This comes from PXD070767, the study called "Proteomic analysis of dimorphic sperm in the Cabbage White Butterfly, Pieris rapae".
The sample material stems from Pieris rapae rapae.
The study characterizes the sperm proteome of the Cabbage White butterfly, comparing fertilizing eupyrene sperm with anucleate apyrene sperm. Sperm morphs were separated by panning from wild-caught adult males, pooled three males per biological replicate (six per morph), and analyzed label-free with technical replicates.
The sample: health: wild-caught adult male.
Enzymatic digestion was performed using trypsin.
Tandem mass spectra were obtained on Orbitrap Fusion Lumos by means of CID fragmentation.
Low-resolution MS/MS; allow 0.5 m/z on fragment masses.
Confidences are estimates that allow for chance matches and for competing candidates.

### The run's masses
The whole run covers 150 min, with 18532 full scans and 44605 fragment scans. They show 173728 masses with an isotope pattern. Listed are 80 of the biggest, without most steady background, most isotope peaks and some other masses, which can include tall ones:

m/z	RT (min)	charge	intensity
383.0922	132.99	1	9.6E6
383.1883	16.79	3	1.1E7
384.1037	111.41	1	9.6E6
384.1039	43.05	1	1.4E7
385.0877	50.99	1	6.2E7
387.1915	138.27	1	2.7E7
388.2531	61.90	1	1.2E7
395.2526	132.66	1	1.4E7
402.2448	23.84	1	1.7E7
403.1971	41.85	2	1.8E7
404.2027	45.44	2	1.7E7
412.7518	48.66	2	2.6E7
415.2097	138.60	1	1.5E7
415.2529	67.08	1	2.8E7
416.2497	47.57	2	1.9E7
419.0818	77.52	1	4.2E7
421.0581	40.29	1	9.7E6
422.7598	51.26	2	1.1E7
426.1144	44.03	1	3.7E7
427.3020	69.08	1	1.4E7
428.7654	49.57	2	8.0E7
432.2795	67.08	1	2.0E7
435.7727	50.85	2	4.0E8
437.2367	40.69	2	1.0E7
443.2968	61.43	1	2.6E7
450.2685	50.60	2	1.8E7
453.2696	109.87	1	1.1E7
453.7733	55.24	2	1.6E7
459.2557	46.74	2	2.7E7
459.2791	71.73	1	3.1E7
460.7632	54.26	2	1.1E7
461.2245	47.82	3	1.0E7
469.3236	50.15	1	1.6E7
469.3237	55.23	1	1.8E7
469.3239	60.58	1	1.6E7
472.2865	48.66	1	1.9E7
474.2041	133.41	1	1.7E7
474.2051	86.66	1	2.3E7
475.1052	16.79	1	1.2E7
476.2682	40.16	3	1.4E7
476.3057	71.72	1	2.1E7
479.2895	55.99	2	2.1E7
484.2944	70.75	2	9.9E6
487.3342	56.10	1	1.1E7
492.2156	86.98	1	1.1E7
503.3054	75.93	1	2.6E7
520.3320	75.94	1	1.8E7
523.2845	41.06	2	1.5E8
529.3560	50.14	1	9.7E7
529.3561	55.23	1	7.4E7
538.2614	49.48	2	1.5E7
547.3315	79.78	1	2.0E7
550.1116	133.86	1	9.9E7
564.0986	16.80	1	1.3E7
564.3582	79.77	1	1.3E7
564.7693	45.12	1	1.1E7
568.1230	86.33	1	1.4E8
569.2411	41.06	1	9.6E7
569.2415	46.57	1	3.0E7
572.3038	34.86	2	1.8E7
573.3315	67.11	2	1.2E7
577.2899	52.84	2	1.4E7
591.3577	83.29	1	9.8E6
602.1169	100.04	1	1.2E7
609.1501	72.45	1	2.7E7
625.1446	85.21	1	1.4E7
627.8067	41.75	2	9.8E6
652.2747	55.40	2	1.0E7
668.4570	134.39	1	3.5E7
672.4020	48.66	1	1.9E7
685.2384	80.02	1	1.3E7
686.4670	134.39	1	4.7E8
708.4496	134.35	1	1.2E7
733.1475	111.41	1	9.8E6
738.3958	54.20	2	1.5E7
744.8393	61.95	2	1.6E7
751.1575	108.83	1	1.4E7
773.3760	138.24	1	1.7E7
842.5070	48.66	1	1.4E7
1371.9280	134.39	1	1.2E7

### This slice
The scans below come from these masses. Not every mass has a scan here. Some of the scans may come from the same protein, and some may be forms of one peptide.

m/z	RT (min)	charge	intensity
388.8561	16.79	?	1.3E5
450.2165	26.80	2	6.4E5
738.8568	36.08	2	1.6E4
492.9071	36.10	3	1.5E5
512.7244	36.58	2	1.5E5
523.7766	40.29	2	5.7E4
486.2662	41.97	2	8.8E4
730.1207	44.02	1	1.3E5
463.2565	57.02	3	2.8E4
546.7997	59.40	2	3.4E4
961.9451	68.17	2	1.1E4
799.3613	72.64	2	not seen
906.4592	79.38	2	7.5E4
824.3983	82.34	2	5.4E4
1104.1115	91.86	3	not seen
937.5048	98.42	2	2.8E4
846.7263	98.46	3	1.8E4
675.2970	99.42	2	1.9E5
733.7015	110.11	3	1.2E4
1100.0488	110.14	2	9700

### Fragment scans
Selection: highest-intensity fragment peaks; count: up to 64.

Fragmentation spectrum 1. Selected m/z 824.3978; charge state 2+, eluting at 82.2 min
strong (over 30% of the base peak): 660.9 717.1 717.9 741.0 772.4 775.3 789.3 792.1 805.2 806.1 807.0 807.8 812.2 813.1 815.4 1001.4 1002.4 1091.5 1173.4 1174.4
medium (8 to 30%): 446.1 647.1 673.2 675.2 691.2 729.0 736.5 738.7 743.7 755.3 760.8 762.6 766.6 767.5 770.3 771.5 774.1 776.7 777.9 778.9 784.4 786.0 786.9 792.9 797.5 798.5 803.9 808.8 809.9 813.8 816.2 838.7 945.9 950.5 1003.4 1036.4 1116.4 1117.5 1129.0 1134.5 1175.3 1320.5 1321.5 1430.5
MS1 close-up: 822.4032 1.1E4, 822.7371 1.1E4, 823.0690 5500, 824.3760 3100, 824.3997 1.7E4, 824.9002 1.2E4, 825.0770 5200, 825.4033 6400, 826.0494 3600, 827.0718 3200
ID: VDIFGDYYDDKVAK
Est. probability: 99%
Protein: Uncharacterized protein (PMACD_LOCUS16040, A0A821Y918, Pieris macdunnoughi)
Fragment annotation: b6 (647.1) | y11^2+ (660.9) | y6 (675.2) | y12^2+ (717.1) | y13^2+ (775.3) | precursor-H2O^2+ (815.4) | y8 (1001.4) | y8 M+1 (1002.4) | y9 (1116.4) | y9 M+1 (1117.5) | y10 (1173.4) | y10 M+1 (1174.4) | y11 (1320.5) | b12 (1430.5)

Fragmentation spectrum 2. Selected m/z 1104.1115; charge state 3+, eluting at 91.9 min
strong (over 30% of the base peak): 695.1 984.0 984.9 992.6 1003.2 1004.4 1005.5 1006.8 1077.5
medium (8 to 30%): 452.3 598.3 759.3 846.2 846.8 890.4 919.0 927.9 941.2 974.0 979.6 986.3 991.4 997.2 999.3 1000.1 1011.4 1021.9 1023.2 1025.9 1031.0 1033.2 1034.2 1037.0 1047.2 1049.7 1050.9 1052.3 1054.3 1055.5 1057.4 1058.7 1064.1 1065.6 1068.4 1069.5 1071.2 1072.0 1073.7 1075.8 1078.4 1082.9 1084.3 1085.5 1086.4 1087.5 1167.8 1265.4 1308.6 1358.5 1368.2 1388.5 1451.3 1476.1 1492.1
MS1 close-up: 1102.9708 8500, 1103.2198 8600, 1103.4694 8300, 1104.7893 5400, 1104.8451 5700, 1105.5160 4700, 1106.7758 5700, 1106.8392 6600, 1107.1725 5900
ID: TYNVDGSC[Carbamidomethyl]EAGN[Deamidated]WYSSEPC[Carbamidomethyl]QIC[Carbamidomethyl]YC[Carbamidomethyl]IFK selected as M+1
Est. probability: 35%
Next best: TYN[Deamidated]VDGSC[Carbamidomethyl]EAGNWYSSEPC[Carbamidomethyl]QIC[Carbamidomethyl]YC[Carbamidomethyl]IFK selected as M+1 (confidence 25%)
Protein: Pacifastin domain-containing protein (PIBRA_LOCUS4313, A0A9P0TGT0, Pieris brassicae), if the peptide is right
Fragment annotation (top candidate): y10^2+ (695.1) | y13^2+ (846.8) | y6 (890.4) | y14^2+ (927.9) | y7-NH3 (986.3) | y7 (1003.2) | y10 (1388.5)

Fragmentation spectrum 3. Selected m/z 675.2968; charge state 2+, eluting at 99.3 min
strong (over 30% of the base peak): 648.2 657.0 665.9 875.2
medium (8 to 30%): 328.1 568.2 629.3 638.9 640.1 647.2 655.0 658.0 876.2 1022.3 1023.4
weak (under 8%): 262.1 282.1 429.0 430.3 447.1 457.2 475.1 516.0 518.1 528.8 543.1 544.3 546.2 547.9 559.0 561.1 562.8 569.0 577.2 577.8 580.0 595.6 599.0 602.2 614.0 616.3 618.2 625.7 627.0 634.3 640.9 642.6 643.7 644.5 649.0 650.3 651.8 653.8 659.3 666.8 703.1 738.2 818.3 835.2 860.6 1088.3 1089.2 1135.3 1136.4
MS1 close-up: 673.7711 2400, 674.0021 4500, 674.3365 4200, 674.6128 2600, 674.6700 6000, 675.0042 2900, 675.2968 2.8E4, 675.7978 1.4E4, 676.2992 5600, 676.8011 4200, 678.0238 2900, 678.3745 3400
Compared with scan 1, this peptide measures about 298.20 Da lighter. Shared peaks include that scan's b6. Shifted by that mass, divided by the ion's charge: that scan's y8 to 703.1 (y5 here), y9 to 818.3 (y6 here), y10 to 875.2 (y7 here), y11 to 1022.3 (y8 here), y12^2+ to 568.2 (y9^2+ here).
ID: VDIFGDYYDDK
Est. probability: 99%
Protein: Uncharacterized protein (PMACD_LOCUS16040, A0A821Y918, Pieris macdunnoughi)
Fragment annotation: y2 (262.1) | b3 (328.1) | a4 (447.1) | b4-H2O (457.2) | b4 (475.1) | y9^2+ (568.2) | y10^2+ (625.7) | b6 (647.2) | precursor-H2O^2+ (665.9) | y5 (703.1) | y6 (818.3) | y7 (875.2) | y7 M+1 (876.2) | y8 (1022.3) | y8 M+1 (1023.4) | b9 (1088.3) | b9 M+1 (1089.2) | y9 (1135.3) | y9 M+1 (1136.4)

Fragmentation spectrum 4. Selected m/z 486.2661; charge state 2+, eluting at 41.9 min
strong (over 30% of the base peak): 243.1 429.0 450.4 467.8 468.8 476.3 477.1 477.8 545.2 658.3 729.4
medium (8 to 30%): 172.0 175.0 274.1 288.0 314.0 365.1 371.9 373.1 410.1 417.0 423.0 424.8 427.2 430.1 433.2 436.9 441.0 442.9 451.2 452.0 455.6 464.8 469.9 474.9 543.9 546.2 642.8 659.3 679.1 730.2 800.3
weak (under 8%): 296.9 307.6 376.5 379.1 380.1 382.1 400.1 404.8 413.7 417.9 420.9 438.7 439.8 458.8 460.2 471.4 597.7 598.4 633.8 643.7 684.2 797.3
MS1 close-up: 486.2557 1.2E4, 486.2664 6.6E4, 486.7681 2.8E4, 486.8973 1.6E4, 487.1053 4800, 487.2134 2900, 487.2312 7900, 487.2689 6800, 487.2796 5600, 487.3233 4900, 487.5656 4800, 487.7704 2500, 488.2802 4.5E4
ID: NGAALQEIR
Est. probability: 99%
Protein: Pyruvate kinase (PMACD_LOCUS4197, A0A821PVZ9, Pieris macdunnoughi)
Fragment annotation: b2 (172.0) | y1 (175.0) | b3 (243.1) | y2 (288.0) | b4 (314.0) | y3-NH3 (400.1) | b5-NH3 (410.1) | y3 (417.0) | b5 (427.2) | precursor-H2O^2+ (477.1) | y4 (545.2) | y4 M+1 (546.2) | y5 (658.3) | y5 M+1 (659.3) | b7 (684.2) | y6 (729.4) | y6 M+1 (730.2) | b8 (797.3) | y7 (800.3)

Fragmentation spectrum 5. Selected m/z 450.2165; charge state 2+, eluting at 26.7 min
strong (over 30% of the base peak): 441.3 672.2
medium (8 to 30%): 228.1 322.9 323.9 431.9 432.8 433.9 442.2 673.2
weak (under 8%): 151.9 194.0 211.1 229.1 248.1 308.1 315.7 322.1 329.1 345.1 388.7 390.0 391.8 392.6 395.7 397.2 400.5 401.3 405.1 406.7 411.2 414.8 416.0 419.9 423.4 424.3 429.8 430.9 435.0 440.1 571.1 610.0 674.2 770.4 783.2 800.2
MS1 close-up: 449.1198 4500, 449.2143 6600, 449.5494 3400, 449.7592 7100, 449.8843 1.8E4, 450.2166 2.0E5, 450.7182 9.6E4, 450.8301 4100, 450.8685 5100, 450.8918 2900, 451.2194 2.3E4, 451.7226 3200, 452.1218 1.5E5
ID: VQTC[Carbamidomethyl]YTK
Est. probability: 80%
Protein: Pacifastin domain-containing protein (PIBRA_LOCUS4313, A0A9P0TGT0, Pieris brassicae), if the peptide is right
Fragment annotation: b2-NH3 (211.1) | b2 (228.1) | y2 (248.1) | b3 (329.1) | y6-H2O^2+ (391.8) | y6^2+ (400.5) | precursor-H2O^2+ (441.3) | y4 (571.1) | y5 (672.2) | y5 M+1 (673.2) | y6 (800.2)

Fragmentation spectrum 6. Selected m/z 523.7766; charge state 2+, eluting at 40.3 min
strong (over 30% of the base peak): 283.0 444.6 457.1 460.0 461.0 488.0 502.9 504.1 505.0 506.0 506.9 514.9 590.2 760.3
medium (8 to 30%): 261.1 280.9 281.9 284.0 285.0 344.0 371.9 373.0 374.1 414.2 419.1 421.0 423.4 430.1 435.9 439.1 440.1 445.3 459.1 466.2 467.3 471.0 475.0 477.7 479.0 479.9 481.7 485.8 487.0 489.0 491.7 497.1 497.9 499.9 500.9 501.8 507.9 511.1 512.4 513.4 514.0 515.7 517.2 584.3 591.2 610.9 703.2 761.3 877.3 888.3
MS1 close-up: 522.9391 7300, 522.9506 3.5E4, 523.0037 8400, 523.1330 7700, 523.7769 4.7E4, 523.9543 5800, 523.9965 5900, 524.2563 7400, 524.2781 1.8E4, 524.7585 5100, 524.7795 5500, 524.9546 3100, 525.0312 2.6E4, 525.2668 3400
ID: SAQGLSELNK
Est. probability: 99%
Protein: Elongation factor 1-beta (PMACD_LOCUS4017, A0A821PP60, Pieris macdunnoughi)
Fragment annotation: y2 (261.1) | b4 (344.0) | y3 (374.1) | b5-H2O (439.1) | y8^2+ (444.6) | b5 (457.1) | y4 (502.9) | precursor-H2O^2+ (514.9) | y5 (590.2) | y5 M+1 (591.2) | y6 (703.2) | y7 (760.3) | y7 M+1 (761.3) | y8 (888.3)

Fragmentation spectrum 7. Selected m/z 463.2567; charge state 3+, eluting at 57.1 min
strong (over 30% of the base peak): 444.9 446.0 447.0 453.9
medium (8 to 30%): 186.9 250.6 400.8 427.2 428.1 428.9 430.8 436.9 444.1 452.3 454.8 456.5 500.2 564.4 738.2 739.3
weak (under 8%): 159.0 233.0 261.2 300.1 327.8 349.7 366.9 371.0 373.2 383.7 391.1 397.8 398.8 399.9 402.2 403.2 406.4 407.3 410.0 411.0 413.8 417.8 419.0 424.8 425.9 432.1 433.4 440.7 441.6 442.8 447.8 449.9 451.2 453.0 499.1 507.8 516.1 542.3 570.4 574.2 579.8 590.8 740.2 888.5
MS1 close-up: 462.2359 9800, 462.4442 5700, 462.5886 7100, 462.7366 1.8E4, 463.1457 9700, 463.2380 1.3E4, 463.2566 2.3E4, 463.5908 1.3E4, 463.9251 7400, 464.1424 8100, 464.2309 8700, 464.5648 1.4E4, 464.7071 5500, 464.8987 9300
ID: FIIDKDGVPVER
Est. probability: 85%
Protein: Glutathione peroxidase (PIBRA_LOCUS13630, A0A9P0XIT4, Pieris brassicae)
Fragment annotation: y4^2+ (250.6) | b2 (261.2) | b8^2+ (444.9) | y4 (500.2) | y9^2+ (507.8) | y10^2+ (564.4) | b8 (888.5)

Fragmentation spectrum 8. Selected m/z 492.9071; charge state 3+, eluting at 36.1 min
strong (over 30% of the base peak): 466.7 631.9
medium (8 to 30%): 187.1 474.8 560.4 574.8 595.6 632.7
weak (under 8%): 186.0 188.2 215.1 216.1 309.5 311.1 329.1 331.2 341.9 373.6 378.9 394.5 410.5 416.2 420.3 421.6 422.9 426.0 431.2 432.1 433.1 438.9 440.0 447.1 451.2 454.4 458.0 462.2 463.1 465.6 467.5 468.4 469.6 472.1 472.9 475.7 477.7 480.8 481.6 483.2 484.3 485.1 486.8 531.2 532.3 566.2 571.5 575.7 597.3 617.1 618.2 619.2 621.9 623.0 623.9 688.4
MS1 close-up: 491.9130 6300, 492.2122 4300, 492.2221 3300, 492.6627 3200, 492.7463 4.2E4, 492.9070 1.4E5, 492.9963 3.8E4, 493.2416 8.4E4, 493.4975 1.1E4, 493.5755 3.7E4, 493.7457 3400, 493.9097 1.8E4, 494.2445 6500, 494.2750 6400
ID: TLNSLSDKC[Carbamidomethyl]EPGR
Est. probability: 99%
Protein: Pacifastin domain-containing protein (PIBRA_LOCUS4313, A0A9P0TGT0, Pieris brassicae)
Fragment annotation: a2 (187.1) | y7^2+ (431.2) | y8^2+ (474.8) | y9^2+ (531.2) | y10^2+ or b10^2+ (574.8) | y11^2+ (631.9) | y12^2+ (688.4)

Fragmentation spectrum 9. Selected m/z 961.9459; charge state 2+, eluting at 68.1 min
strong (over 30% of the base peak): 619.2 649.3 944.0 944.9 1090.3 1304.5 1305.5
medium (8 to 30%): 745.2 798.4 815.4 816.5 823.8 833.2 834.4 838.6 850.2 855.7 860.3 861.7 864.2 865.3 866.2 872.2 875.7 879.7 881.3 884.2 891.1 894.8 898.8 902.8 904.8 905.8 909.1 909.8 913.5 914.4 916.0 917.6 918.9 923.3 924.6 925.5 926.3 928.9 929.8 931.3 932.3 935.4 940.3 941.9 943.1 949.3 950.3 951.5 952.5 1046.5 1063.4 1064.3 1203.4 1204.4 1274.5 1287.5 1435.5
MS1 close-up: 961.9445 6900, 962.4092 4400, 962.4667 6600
ID: LYENVTLDDDDDGPTLK
Est. probability: 90%
Protein: PPIase cyclophilin-type domain-containing protein (PMACD_LOCUS11522, A0A821VA06, Pieris macdunnoughi)
Fragment annotation: b5 (619.2) | y7 (745.2) | b7-H2O (815.4) | y15^2+ (823.8) | b7 (833.2) | y8 (860.3) | b8-NH3 (931.3) | b9 (1063.4) | b9 M+1 (1064.3) | y10 (1090.3) | y11 (1203.4) | y12 (1304.5) | y12 M+1 (1305.5)

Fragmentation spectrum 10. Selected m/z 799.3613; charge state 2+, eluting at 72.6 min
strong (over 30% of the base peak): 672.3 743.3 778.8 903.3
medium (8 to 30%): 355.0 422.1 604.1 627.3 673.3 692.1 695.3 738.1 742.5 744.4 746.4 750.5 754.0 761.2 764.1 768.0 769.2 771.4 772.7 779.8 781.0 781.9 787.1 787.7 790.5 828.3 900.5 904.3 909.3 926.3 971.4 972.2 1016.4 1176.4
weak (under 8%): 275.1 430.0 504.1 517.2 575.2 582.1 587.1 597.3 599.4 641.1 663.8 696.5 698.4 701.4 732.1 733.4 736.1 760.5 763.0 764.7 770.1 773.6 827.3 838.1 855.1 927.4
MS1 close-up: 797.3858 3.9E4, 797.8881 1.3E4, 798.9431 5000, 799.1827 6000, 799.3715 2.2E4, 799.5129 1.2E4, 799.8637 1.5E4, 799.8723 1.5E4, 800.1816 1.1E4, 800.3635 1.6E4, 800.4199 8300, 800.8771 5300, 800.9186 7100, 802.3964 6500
ID: C[Carbamidomethyl]NFC[Carbamidomethyl]IC[Carbamidomethyl]PESGILK
Est. probability: 90%
Protein: Pacifastin domain-containing protein (PIBRA_LOCUS4313, A0A9P0TGT0, Pieris brassicae)
Fragment annotation: b2 (275.1) | b3 (422.1) | y5 (517.2) | b4 (582.1) | b5 (695.3) | y7 (743.3) | y7 M+1 (744.4) | precursor-H2O^2+ (790.5) | b6-NH3 (838.1) | b6 (855.1) | y8 (903.3) | y8 M+1 (904.3) | y9 (1016.4) | y10 (1176.4)

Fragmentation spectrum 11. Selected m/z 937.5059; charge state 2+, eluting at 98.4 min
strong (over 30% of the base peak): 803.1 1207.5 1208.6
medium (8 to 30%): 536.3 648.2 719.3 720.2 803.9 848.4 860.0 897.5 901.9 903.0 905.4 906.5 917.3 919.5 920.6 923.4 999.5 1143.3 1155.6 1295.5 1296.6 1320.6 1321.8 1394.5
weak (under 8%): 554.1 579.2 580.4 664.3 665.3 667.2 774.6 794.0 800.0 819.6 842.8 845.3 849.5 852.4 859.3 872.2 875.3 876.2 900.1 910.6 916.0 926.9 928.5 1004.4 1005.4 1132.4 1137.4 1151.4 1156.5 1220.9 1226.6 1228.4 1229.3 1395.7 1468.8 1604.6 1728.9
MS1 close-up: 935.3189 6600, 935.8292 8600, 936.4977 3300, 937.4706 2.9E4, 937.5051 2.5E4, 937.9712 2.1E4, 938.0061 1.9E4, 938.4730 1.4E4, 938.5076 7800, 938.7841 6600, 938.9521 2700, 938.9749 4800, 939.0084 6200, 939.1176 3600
ID: GVLPIVYQEGVASDWLK
Est. probability: 99%
Protein: Pyruvate kinase (PMACD_LOCUS4197, A0A821PVZ9, Pieris macdunnoughi)
Fragment annotation: b6 (579.2) | y5 (648.2) | y6 (719.3) | y14^2+ (803.1) | b8-H2O (852.4) | y15^2+ (860.0) | y8 (875.3) | precursor-H2O^2+ (928.5) | b9 (999.5) | y9 (1004.4) | y10 (1132.4) | b11-H2O (1137.4) | b11 (1155.6) | b11 M+1 (1156.5) | b12 (1226.6) | y11 (1295.5) | y12 (1394.5) | y12 M+1 (1395.7) | y14 (1604.6)

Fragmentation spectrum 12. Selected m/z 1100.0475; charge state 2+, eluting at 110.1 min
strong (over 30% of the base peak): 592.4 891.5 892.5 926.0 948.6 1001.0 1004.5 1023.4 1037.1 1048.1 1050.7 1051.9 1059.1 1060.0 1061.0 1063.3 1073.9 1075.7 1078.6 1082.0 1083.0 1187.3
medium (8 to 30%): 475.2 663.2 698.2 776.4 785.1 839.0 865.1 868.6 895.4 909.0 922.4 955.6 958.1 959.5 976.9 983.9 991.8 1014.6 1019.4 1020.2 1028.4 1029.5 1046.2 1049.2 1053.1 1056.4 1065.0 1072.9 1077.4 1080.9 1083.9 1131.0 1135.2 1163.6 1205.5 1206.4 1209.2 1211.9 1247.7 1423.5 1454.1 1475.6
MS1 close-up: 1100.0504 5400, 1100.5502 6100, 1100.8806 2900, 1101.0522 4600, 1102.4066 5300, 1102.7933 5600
ID: IQDFEDFVQSVDIAAFNKI
Est. probability: 98%
Protein: Elongation factor 1-beta (PMACD_LOCUS4017, A0A821PP60, Pieris macdunnoughi)
Fragment annotation: y5 (592.4) | y6 (663.2) | y7 (776.4) | y8 (891.5) | b7 (895.4) | y10 (1077.4) | y11 (1205.5) | b12 (1423.5)

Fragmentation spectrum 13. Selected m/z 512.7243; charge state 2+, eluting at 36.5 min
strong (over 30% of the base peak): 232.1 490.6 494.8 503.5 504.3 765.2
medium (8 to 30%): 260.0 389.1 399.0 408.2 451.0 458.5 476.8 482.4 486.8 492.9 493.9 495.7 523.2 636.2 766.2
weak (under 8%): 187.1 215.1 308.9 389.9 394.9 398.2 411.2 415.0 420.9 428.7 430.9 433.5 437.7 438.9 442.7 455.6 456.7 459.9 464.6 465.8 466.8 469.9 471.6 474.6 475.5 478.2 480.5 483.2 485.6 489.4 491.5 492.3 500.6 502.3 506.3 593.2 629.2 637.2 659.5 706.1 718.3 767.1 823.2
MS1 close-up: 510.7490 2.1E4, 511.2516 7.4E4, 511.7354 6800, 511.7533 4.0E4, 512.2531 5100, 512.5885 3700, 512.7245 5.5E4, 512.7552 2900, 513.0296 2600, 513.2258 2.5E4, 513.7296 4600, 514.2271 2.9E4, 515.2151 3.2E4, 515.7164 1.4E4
ID: C[Carbamidomethyl]VEIDC[Carbamidomethyl]TK
Est. probability: 50%
Protein: Pacifastin domain-containing protein (PIBRA_LOCUS4313, A0A9P0TGT0, Pieris brassicae), if the peptide is right
Fragment annotation: a2 (232.1) | b2 (260.0) | b3 (389.1) | y3 (408.2) | precursor-H2O^2+ (503.5) | y4 (523.2) | y5 (636.2) | y5 M+1 (637.2) | y6 (765.2) | y6 M+1 (766.2)

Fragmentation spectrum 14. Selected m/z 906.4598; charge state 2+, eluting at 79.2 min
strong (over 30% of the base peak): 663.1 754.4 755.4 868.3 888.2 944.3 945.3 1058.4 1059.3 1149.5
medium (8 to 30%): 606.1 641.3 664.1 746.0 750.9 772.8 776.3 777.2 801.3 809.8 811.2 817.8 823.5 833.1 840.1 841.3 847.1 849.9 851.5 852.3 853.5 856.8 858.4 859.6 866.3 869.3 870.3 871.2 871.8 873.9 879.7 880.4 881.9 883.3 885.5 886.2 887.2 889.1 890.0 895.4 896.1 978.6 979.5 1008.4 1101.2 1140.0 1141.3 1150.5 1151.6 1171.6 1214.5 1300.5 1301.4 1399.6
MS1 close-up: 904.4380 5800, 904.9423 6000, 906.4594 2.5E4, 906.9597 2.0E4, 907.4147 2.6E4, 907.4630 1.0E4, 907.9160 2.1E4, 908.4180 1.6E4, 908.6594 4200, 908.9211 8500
ID: ALDLVEINPAIGNDSDR
Est. probability: 99%
Protein: Arginase (PIBRA_LOCUS3381, A0A9P0T8D1, Pieris brassicae)
Fragment annotation: y5 (606.1) | b6 (641.3) | y6 (663.1) | y6 M+1 (664.1) | b7 (754.4) | y7 (776.3) | y7 M+1 (777.2) | b8 (868.3) | b8 M+1 (869.3) | y9 (944.3) | y9 M+1 (945.3) | y10 (1058.4) | y10 M+1 (1059.3) | b11 (1149.5) | b11 M+1 (1150.5) | y11 (1171.6) | y12 (1300.5) | y12 M+1 (1301.4) | y13 (1399.6)

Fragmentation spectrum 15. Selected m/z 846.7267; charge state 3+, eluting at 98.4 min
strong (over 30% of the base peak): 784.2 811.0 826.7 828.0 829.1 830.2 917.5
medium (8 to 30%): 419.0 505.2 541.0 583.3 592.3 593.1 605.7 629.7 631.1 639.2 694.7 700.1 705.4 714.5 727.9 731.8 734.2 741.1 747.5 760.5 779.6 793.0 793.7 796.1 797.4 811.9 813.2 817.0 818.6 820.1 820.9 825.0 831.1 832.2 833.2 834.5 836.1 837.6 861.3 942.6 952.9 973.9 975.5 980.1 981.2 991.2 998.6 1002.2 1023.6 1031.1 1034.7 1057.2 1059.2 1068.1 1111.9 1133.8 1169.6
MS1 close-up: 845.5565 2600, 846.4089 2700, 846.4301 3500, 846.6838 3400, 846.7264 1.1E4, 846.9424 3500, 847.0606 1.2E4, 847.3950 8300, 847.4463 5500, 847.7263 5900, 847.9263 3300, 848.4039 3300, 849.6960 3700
ID: AETSDVANAILDGADC[Carbamidomethyl]VMLSGETAK
Est. probability: 70%
Protein: Pyruvate kinase (PMACD_LOCUS4197, A0A821PVZ9, Pieris macdunnoughi), if the peptide is right
Fragment annotation: y5 (505.2) | y6 (592.3) | y7 (705.4) | y15^2+ (784.2) | b18^2+ (917.5) | b19^2+ (973.9) | y23^2+ (1169.6)

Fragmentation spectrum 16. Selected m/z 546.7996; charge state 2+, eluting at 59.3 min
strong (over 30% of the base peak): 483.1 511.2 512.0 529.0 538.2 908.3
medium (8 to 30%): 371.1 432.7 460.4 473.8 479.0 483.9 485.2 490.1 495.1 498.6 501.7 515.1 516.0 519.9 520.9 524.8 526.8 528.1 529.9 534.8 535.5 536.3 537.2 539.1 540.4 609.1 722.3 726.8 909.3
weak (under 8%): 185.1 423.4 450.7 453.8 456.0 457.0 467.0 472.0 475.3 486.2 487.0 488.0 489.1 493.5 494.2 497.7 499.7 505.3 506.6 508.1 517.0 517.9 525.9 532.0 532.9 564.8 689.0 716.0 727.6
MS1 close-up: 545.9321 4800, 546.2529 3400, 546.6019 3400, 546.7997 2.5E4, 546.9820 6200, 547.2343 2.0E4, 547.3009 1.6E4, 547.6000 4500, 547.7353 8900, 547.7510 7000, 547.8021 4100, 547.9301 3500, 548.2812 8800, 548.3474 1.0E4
ID: IAGEIDAIYK
Est. probability: 80%
Protein: Uncharacterized protein (PIBRA_LOCUS14513, A0A9P0TVZ8, Pieris brassicae), if the peptide is right
Fragment annotation: b2 (185.1) | b4 (371.1) | y3 (423.4) | precursor-H2O^2+ (538.2) | y5 (609.1) | y6 (722.3) | y8 (908.3) | y8 M+1 (909.3)

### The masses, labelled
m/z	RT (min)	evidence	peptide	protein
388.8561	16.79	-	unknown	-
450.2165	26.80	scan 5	VQTC[Carbamidomethyl]YTK (uncertain)	Pacifastin domain-containing protein (A0A9P0TGT0), if the peptide is right
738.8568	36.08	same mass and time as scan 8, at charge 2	TLNSLSDKC[Carbamidomethyl]EPGR	Pacifastin domain-containing protein (A0A9P0TGT0)
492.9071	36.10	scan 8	TLNSLSDKC[Carbamidomethyl]EPGR	Pacifastin domain-containing protein (A0A9P0TGT0)
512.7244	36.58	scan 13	C[Carbamidomethyl]VEIDC[Carbamidomethyl]TK (uncertain)	Pacifastin domain-containing protein (A0A9P0TGT0), if the peptide is right
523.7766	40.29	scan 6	SAQGLSELNK	Elongation factor 1-beta (A0A821PP60)
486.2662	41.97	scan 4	NGAALQEIR	Pyruvate kinase (A0A821PVZ9)
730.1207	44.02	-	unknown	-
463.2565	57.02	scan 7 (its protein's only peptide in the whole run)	FIIDKDGVPVER	Glutathione peroxidase (A0A9P0XIT4) (rests on one peptide)
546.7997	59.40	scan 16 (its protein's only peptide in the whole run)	IAGEIDAIYK (uncertain)	Uncharacterized protein (A0A9P0TVZ8), if the peptide is right (rests on one peptide)
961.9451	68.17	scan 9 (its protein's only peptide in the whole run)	LYENVTLDDDDDGPTLK	PPIase cyclophilin-type domain-containing protein (A0A821VA06) (rests on one peptide)
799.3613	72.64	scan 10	C[Carbamidomethyl]NFC[Carbamidomethyl]IC[Carbamidomethyl]PESGILK	Pacifastin domain-containing protein (A0A9P0TGT0)
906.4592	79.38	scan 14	ALDLVEINPAIGNDSDR	Arginase (A0A9P0T8D1)
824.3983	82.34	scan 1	VDIFGDYYDDKVAK	Uncharacterized protein (A0A821Y918)
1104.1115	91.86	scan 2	TYNVDGSC[Carbamidomethyl]EAGN[Deamidated]WYSSEPC[Carbamidomethyl]QIC[Carbamidomethyl]YC[Carbamidomethyl]IFK selected as M+1 (only a guess)	Pacifastin domain-containing protein (A0A9P0TGT0), if the peptide is right
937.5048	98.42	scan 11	GVLPIVYQEGVASDWLK	Pyruvate kinase (A0A821PVZ9)
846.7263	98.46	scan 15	AETSDVANAILDGADC[Carbamidomethyl]VMLSGETAK (uncertain)	Pyruvate kinase (A0A821PVZ9), if the peptide is right
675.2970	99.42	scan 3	VDIFGDYYDDK	Uncharacterized protein (A0A821Y918)
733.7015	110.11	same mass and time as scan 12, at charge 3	IQDFEDFVQSVDIAAFNKI	Elongation factor 1-beta (A0A821PP60)
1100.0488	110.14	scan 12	IQDFEDFVQSVDIAAFNKI	Elongation factor 1-beta (A0A821PP60)

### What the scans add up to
- Scans 1 and 3: 2 peptides of Uncharacterized protein (PMACD_LOCUS16040, A0A821Y918, Pieris macdunnoughi). These scans cover residues 79-92 of its 192 residues.
- Scans 4 and 11: 2 peptides of Pyruvate kinase (PMACD_LOCUS4197, A0A821PVZ9, Pieris macdunnoughi). These scans cover residues 307-315 and 528-544 of its 588 residues. Scan 15 may belong here too.
- Scans 6 and 12: 2 peptides of Elongation factor 1-beta (PMACD_LOCUS4017, A0A821PP60, Pieris macdunnoughi). These scans cover residues 8-17 and 203-221 of its 221 residues.
- Scans 8 and 10: 2 peptides of Pacifastin domain-containing protein (PIBRA_LOCUS4313, A0A9P0TGT0, Pieris brassicae). These scans cover residues 102-114 and 639-651 of its 1671 residues. Scans 2, 5 and 13 may belong here too.